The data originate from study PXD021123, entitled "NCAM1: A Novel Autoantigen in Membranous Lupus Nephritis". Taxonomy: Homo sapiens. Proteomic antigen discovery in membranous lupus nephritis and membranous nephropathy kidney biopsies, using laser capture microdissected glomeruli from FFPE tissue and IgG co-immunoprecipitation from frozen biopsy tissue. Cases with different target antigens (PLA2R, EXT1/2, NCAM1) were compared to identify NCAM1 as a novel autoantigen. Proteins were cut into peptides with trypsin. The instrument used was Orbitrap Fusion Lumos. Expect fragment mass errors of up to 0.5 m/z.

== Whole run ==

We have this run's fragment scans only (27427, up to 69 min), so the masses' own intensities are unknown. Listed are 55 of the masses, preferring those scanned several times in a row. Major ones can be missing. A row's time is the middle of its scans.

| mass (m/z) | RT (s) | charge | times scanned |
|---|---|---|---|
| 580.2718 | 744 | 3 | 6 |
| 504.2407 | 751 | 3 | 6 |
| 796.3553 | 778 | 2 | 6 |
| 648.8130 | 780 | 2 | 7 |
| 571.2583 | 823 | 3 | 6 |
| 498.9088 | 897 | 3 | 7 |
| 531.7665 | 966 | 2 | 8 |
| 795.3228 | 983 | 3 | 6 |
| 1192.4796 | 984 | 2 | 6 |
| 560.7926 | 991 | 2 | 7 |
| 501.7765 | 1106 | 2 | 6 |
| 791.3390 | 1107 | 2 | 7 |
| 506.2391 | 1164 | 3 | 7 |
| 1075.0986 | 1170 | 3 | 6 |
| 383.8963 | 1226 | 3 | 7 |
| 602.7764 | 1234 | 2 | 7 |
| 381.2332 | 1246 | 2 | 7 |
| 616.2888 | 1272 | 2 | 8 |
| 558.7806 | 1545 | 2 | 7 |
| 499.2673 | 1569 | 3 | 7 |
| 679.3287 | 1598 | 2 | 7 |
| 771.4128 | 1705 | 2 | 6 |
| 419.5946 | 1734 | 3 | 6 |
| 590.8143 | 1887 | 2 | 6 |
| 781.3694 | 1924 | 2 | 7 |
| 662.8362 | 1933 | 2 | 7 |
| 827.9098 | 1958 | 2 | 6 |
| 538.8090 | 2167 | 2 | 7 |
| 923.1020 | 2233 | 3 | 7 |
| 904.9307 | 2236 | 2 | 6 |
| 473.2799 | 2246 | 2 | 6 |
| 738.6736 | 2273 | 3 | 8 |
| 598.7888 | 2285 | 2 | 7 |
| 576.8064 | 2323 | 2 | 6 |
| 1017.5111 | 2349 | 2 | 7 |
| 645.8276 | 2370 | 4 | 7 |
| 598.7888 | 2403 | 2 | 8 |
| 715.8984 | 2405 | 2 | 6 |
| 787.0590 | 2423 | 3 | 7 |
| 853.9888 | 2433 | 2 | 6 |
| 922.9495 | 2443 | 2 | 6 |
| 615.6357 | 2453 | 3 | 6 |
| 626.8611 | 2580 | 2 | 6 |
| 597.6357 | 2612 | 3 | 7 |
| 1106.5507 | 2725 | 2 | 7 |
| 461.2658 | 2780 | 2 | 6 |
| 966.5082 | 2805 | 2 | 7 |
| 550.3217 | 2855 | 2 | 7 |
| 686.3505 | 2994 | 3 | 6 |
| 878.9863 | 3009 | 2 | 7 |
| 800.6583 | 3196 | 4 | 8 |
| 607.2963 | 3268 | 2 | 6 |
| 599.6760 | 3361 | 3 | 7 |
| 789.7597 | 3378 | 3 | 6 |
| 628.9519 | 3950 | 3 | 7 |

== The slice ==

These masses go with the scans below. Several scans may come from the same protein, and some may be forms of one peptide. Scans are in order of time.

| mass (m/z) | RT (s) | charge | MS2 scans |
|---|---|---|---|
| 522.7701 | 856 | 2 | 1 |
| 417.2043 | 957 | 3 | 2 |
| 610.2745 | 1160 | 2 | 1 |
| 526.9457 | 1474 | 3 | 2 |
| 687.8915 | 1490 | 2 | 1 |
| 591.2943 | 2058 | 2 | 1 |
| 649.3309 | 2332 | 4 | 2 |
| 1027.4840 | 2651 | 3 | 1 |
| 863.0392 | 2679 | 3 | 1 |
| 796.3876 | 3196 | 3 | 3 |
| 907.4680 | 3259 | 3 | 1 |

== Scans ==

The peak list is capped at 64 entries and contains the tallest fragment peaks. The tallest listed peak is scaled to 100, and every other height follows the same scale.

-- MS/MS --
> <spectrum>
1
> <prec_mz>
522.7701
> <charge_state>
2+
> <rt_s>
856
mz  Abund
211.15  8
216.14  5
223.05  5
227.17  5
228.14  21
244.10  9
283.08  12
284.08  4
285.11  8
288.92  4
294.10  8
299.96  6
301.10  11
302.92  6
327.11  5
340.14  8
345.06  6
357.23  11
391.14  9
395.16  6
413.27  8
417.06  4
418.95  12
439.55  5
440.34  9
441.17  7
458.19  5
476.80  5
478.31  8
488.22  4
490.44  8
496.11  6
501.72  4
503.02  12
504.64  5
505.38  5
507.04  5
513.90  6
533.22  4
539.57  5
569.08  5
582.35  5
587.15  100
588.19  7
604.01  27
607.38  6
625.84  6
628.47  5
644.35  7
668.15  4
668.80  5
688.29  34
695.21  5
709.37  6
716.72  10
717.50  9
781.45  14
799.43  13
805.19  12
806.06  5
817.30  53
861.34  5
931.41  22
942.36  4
Proposed sequence: NLETVSPER
Estimated confidence: confident, 98%
Protein: Nuclear protein MDM1 (MDM1, Q8TC05)
Ions assigned:
- y4+, 488.22
- y5+, 587.15
- y6+, 688.29
- y7+, 817.30
- b2+, 228.14
- b3+, 357.23
- b4+, 458.19
- b6+, 644.35
- y7-H2O+, 799.43
- b2-NH3+, 211.15
- b3-NH3+, 340.14
- b4-H2O+, 440.34
- y5+ isotope, 588.19

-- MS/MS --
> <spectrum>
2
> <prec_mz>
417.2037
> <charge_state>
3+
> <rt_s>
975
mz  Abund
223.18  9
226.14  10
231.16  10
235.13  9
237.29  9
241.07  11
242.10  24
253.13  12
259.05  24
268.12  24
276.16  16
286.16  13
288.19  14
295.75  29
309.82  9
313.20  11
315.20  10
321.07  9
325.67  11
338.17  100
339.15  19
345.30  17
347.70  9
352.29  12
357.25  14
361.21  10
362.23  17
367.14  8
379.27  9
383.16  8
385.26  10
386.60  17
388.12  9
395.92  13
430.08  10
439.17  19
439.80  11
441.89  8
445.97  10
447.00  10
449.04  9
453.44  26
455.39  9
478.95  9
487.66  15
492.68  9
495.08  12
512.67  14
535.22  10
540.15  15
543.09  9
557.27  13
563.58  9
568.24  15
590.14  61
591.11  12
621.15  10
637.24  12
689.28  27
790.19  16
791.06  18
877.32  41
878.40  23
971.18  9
Proposed sequence: FQPSTVHDYR
Estimated confidence: confident, 99%
Protein: Dystonin (DST, Q03001)
Ions assigned:
- y2+, 338.17
- y4+, 590.14
- y5+, 689.28
- y5++, 345.30
- y6+, 790.19
- y6++, 395.92
- y7+, 877.32
- y7++, 439.17
- y8++, 487.66
- b2+, 276.16
- y4+ isotope, 591.11
- y7+ isotope, 878.40

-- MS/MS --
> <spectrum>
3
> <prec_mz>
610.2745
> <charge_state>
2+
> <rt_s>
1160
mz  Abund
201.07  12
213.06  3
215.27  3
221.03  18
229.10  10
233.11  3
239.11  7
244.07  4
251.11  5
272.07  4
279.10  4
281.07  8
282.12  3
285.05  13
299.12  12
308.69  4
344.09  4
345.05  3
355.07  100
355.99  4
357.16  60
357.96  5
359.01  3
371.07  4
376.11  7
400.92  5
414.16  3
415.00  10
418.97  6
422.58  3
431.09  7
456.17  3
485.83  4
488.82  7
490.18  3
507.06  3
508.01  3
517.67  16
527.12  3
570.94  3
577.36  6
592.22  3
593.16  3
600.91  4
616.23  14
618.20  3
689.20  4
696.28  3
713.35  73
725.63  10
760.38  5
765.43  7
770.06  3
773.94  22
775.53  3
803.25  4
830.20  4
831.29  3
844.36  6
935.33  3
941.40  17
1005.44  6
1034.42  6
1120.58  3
Proposed sequence: YDPMPPESQR
Estimated confidence: confident, 99%
Protein: 1-phosphatidylinositol 4,5-bisphosphate phosphodiesterase gamma-2 (PLCG2, P16885)
Ions assigned:
- y5+, 616.23
- y5++, 308.69
- y6+, 713.35
- y6++, 357.16
- y7+, 844.36
- y8+, 941.40
- b2+, 279.10
- b3+, 376.11
- b4+, 507.06
- y2-H2O+, 285.05
- y6-NH3+, 696.28
- a2+, 251.11

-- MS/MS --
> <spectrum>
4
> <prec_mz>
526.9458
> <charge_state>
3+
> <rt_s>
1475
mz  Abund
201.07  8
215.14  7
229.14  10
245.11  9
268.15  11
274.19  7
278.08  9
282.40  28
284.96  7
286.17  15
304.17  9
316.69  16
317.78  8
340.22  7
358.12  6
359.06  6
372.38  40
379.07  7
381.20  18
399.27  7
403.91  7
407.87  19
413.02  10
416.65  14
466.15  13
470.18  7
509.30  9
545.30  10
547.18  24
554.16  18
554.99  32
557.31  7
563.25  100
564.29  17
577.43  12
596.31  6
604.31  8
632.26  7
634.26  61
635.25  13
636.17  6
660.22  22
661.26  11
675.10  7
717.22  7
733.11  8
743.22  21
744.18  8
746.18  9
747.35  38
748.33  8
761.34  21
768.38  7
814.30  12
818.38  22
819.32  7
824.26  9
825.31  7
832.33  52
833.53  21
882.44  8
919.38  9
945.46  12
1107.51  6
Proposed sequence: M[+15.9949]QK[+14.0157]EITALAPSTMK
Estimated confidence: leaning, 65%
Competing matches: M[+15.9949]QKE[+14.0157]ITALAPSTMK (doubtful, 20%)
Same sequence; the site is what is uncertain.
Protein: Actin, cytoplasmic 2 (ACTG1, P63261) (or a close relative)
Ions assigned (first sequence):
- y2+, 278.08
- y3+, 379.07
- y4+, 466.15
- y5+, 563.25
- y6+, 634.26
- y7+, 747.35
- y8+, 818.38
- y9+, 919.38
- b4+, 547.18
- b4++, 274.19
- b5+, 660.22
- b6+, 761.34
- b6++, 381.20
- b7+, 832.33
- b7++, 416.65
- b8+, 945.46
- b10++, 557.31
- y5-H2O+, 545.30
- b6-H2O+, 743.22
- b7-H2O++, 407.87
- a5+, 632.26
- y5+ isotope, 564.29
- y6+ isotope, 635.25
- b5+ isotope, 661.26
- b6-H2O+ isotope, 744.18
- y7+ isotope, 748.33
- y8+ isotope, 819.32
- b7+ isotope, 833.53

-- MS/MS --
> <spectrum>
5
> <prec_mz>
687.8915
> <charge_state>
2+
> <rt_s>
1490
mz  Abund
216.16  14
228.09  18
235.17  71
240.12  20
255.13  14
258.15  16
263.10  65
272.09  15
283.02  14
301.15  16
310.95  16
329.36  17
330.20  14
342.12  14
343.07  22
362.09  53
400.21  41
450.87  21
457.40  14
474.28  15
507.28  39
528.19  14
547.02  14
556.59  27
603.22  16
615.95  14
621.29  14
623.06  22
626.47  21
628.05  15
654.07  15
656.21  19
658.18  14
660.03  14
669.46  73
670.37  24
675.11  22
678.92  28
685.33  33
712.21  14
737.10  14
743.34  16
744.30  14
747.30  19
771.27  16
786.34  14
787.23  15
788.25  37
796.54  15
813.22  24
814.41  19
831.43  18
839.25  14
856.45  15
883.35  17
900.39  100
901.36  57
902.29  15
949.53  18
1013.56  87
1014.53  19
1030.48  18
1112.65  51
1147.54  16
Proposed sequence: YVVISQGLDKPR
Estimated confidence: confident, 99%
Protein: Prolow-density lipoprotein receptor-related protein 1 (LRP1, Q07954)
Ions assigned:
- y2+, 272.09
- y3+, 400.21
- y6+, 685.33
- y8+, 900.39
- y8++, 450.87
- y9+, 1013.56
- y9++, 507.28
- y10+, 1112.65
- b2+, 263.10
- b3+, 362.09
- b7+, 747.30
- y2-NH3+, 255.13
- a2+, 235.17
- precursor-H2O++, 678.92
- y8+ isotope, 901.36
- y9+ isotope, 1014.53

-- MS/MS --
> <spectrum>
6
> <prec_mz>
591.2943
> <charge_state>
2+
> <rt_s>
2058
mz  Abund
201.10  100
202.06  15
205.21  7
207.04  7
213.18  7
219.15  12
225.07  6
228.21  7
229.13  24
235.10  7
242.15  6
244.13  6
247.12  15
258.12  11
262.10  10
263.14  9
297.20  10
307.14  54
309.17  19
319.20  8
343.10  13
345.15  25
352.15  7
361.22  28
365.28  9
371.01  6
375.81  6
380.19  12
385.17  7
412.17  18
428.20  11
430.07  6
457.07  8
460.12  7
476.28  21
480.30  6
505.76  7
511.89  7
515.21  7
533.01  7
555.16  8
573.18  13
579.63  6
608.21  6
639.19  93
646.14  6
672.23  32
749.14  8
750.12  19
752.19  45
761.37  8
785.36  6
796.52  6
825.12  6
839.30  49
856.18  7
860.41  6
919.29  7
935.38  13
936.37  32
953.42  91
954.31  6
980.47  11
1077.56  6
Proposed sequence: DINSLYDVSR
Estimated confidence: confident, 99%
Protein: 1-phosphatidylinositol 4,5-bisphosphate phosphodiesterase gamma-2 (PLCG2, P16885)
Ions assigned:
- y2+, 262.10
- y3+, 361.22
- y4+, 476.28
- y5+, 639.19
- y6+, 752.19
- y7+, 839.30
- y8+, 953.42
- b2+, 229.13
- b3+, 343.10
- b4+, 430.07
- y2-H2O+, 244.13
- y8-H2O+, 935.38
- y8-NH3+, 936.37
- b4-H2O+, 412.17
- a2+, 201.10
- a5+, 515.21
- y8+ isotope, 954.31

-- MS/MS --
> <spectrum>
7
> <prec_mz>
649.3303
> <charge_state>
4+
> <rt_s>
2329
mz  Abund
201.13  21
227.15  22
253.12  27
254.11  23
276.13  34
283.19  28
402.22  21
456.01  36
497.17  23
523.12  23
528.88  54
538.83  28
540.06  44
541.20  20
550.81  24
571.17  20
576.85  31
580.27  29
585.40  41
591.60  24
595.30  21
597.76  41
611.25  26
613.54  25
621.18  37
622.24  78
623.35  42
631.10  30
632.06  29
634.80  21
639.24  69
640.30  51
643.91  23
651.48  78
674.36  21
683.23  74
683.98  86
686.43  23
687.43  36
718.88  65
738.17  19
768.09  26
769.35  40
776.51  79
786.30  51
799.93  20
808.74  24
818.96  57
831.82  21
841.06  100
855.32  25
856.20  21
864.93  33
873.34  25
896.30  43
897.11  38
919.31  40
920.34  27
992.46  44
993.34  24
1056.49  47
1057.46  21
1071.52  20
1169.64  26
Proposed sequence: unknown

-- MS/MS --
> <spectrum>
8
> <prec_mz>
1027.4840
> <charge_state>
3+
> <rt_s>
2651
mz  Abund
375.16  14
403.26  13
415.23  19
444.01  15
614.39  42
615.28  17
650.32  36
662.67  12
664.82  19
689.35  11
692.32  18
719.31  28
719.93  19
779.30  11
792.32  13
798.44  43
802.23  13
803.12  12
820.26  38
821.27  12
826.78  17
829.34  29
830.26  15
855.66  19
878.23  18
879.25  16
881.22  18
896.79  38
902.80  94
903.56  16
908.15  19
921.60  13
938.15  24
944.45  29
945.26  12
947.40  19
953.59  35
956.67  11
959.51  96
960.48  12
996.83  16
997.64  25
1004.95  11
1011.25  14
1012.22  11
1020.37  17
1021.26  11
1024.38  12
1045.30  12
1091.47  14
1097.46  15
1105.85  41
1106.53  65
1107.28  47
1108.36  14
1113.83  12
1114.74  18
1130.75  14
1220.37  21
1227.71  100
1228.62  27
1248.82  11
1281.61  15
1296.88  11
Proposed sequence: GFP[+15.9949]GPP[+15.9949]GP[+15.9949]DGLPGSM[+15.9949]GPP[+15.9949]GTPSVDHGFLVTR
Estimated confidence: doubtful, 30%
Competing matches: GFP[+15.9949]GP[+15.9949]PGPDGLP[+15.9949]GSM[+15.9949]GPP[+15.9949]GTPSVDHGFLVTR (doubtful, 20%); GFP[+15.9949]GP[+15.9949]PGP[+15.9949]DGLP[+15.9949]GSMGPP[+15.9949]GTPSVDHGFLVTR (doubtful, 5%); GFP[+15.9949]GP[+15.9949]P[+15.9949]GPDGLPGSM[+15.9949]GPP[+15.9949]GTPSVDHGFLVTR (doubtful, 5%)
Same sequence; the site is what is uncertain.
Protein: Collagen alpha-1(IV) chain (COL4A1, P02462), if the peptide is right
Ions assigned (first sequence):
- y6+, 692.32
- y7+, 829.34
- y7++, 415.23
- y8+, 944.45
- y10+, 1130.75
- y11+, 1227.71
- y11++, 614.39
- y12++, 664.82
- y15++, 798.44
- y22++, 1106.53
- y24++, 1220.37
- y25++, 1248.82
- y27+++, 902.80
- y29+++, 959.51
- b14+, 1281.61
- y3+ or b4+, 375.16
- y7+ isotope, 830.26
- y8+ isotope, 945.26
- y11+ isotope, 1228.62

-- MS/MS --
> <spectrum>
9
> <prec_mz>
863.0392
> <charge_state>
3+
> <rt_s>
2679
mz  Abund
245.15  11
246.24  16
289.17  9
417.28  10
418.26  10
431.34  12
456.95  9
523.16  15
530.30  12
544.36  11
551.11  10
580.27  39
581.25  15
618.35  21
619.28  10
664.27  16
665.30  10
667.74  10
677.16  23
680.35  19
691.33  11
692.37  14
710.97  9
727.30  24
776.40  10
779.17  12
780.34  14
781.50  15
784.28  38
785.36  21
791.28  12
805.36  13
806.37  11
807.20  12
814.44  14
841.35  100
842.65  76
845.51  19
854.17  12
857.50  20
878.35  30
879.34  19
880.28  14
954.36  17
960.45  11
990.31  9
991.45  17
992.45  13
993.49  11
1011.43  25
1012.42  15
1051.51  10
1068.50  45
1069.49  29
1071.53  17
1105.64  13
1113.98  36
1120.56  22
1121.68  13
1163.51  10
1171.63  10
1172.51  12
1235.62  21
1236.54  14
Proposed sequence: C[+57.0215]QC[+57.0215]QNGALC[+57.0215]NPITGAC[+57.0215]VC[+57.0215]AAGFR isolated at M+2
Estimated confidence: doubtful, 20%
Competing matches: NGGTC[+57.0215]AASPSGM[+15.9949]PTC[+57.0215]RC[+57.0215]PTGFTGPK isolated at M+2 (doubtful, 5%); NGGTC[+57.0215]AASP[+15.9949]SGMPTC[+57.0215]RC[+57.0215]PTGFTGPK isolated at M+2 (doubtful, 5%)
Ions assigned (first sequence):
- y7+, 780.34
- y9+, 1011.43
- y10+, 1068.50
- b2+, 289.17
- b5+, 691.33
- y6-NH3+, 664.27
- b15-H2O++, 814.44
- y9+ isotope, 1012.42
- y10+ isotope, 1069.49

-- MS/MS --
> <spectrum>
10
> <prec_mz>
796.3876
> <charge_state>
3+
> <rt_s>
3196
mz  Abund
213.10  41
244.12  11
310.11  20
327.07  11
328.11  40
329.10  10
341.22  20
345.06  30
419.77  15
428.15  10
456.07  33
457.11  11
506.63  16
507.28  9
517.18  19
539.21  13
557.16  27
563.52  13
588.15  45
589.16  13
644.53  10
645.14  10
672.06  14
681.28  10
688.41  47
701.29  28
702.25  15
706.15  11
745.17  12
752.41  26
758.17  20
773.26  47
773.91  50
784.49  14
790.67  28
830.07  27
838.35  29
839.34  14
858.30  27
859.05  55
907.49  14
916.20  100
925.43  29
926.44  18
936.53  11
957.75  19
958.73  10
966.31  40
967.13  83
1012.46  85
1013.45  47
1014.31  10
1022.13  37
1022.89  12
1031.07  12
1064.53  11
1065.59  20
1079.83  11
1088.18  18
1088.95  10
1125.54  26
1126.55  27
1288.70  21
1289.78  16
Proposed sequence: DPDQTDGLGLSYLSSHIANVER
Estimated confidence: confident, 99%
Protein: Gelsolin (GSN, P06396)
Ions assigned:
- y4+, 517.18
- y5+, 588.15
- y6+, 701.29
- y7+, 838.35
- y7++, 419.77
- y8+, 925.43
- y9+, 1012.46
- y10+, 1125.54
- y11+, 1288.70
- y13++, 745.17
- y14++, 773.26
- y15++, 830.07
- y16++, 858.30
- y17++, 916.20
- y18++, 966.31
- y20++, 1088.18
- y21+++, 758.17
- b2+, 213.10
- b3+, 328.11
- b4+, 456.07
- b5+, 557.16
- b6+, 672.06
- b3-H2O+, 310.11
- b5-H2O+, 539.21
- a4+, 428.15
- y9++ or b10++, 506.63
- y12++ or b13++, 688.41
- precursor-H2O+++, 790.67
- b4+ isotope, 457.11
- y5+ isotope, 589.16
- y6+ isotope, 702.25
- y7+ isotope, 839.34
- y8+ isotope, 926.44
- y9+ isotope, 1013.45
- y11+ isotope, 1289.78

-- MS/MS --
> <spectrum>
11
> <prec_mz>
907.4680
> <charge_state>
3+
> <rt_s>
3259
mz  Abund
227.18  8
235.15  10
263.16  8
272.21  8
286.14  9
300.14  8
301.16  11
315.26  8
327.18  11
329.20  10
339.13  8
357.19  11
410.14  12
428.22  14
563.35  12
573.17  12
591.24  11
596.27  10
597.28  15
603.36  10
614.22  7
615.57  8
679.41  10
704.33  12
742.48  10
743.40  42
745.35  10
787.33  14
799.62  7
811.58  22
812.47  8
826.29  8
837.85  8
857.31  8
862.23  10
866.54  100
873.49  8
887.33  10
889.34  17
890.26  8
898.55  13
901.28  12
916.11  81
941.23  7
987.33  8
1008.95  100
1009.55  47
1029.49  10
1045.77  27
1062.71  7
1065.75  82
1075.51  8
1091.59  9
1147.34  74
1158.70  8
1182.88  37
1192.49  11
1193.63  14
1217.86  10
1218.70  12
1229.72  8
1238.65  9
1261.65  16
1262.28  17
Proposed sequence: TPSAAYLWVGTGASEAEKTGAQE[+14.0157]LLR
Estimated confidence: tentative, 50%
Competing matches: TPSAAYLWVGTGASEAEK[+14.0157]TGAQELLR (doubtful, 30%)
Same sequence; the site is what is uncertain.
Protein: Gelsolin (GSN, P06396), if the peptide is right
Ions assigned (first sequence):
- y6+, 743.40
- y9+, 1029.49
- y10+, 1158.70
- y11+, 1229.72
- y11++, 615.57
- y15++, 787.33
- y17++, 866.54
- y18++, 916.11
- y19++, 1008.95
- y20++, 1065.75
- y21++, 1147.34
- y22++, 1182.88
- y24++, 1261.65
- b3+, 286.14
- b4+, 357.19
- b5+, 428.22
- b6+, 591.24
- b7+, 704.33
- b4-H2O+, 339.13
- b5-H2O+, 410.14
- b6-H2O+, 573.17
- a4+, 329.20

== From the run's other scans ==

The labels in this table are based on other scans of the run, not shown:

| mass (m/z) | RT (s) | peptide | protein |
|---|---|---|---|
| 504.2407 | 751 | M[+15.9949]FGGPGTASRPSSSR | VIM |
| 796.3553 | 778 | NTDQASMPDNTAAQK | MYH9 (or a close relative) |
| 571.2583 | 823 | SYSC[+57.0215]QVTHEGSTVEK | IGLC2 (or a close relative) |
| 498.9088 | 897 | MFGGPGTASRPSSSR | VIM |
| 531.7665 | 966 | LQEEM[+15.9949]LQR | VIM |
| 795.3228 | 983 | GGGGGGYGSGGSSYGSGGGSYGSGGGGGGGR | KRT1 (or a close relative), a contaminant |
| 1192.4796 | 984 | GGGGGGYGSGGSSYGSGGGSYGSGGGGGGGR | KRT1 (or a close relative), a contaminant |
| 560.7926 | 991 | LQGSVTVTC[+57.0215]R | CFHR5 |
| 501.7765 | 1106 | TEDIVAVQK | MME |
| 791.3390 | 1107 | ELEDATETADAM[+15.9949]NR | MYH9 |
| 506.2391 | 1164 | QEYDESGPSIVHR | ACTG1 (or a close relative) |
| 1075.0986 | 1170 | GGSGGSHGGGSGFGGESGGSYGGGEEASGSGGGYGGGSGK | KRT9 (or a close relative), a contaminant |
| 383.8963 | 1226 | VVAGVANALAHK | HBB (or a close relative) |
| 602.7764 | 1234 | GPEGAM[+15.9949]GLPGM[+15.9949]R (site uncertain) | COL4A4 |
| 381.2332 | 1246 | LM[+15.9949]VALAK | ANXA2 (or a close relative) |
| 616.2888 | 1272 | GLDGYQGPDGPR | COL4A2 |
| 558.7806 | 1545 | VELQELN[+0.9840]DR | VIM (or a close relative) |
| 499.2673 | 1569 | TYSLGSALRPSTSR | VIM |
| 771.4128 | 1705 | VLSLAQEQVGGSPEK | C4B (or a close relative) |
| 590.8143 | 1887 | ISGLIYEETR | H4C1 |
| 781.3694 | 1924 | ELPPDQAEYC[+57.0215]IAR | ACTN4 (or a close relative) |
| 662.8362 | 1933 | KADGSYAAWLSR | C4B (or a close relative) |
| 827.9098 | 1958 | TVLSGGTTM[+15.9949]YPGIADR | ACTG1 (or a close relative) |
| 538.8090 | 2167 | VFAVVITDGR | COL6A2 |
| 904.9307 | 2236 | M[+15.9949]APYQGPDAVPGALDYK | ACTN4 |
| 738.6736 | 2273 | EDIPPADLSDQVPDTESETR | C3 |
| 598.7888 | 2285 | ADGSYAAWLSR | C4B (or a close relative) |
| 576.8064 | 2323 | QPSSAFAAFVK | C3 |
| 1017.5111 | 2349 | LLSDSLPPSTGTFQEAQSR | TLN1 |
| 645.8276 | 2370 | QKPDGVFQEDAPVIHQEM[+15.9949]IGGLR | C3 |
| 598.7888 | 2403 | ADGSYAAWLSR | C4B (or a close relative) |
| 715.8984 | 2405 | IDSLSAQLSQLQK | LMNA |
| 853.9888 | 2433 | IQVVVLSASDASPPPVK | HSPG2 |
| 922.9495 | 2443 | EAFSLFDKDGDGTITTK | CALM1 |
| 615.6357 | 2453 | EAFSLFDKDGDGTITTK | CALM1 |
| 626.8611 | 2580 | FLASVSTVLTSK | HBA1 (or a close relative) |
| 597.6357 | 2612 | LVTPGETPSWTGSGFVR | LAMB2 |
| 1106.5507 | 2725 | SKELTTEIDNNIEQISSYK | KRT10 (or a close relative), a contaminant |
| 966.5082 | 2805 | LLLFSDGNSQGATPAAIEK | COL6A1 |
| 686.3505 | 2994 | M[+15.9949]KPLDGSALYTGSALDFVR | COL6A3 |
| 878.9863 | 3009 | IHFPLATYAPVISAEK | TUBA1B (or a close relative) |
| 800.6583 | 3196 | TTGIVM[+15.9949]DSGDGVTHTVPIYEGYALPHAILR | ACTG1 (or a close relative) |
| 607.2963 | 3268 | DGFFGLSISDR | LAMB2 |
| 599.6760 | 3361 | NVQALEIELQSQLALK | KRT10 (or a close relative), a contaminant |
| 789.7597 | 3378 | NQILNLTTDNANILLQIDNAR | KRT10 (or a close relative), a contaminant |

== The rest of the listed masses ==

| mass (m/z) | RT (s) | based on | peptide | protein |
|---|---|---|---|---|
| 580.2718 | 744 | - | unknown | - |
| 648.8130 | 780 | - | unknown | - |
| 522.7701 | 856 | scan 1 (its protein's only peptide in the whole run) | NLETVSPER | MDM1 (rests on one peptide) |
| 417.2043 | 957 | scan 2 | FQPSTVHDYR | DST |
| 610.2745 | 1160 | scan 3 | YDPMPPESQR | PLCG2 |
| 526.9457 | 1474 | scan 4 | M[+15.9949]QK[+14.0157]EITALAPSTMK (site uncertain) | ACTG1 (or a close relative) |
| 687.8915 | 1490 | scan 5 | YVVISQGLDKPR | LRP1 |
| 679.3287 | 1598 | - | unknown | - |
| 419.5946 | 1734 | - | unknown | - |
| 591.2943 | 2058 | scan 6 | DINSLYDVSR | PLCG2 |
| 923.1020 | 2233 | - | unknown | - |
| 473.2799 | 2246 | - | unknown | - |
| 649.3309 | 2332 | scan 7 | unknown | - |
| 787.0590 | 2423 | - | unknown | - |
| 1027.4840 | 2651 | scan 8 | GFP[+15.9949]GPP[+15.9949]GP[+15.9949]DGLPGSM[+15.9949]GPP[+15.9949]GTPSVDHGFLVTR (only a guess) | COL4A1, if the peptide is right |
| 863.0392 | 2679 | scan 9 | C[+57.0215]QC[+57.0215]QNGALC[+57.0215]NPITGAC[+57.0215]VC[+57.0215]AAGFR isolated at M+2 (only a guess) | - |
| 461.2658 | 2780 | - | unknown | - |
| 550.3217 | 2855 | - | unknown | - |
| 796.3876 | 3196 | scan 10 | DPDQTDGLGLSYLSSHIANVER | GSN |
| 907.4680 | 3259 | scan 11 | TPSAAYLWVGTGASEAEKTGAQE[+14.0157]LLR (only a guess) | GSN, if the peptide is right |
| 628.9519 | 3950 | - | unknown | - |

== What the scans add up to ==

- Scans 3 and 6: 2 peptides of 1-phosphatidylinositol 4,5-bisphosphate phosphodiesterase gamma-2 (PLCG2, P16885). These scans cover residues 748-757 and 1048-1057 of its 1265 residues.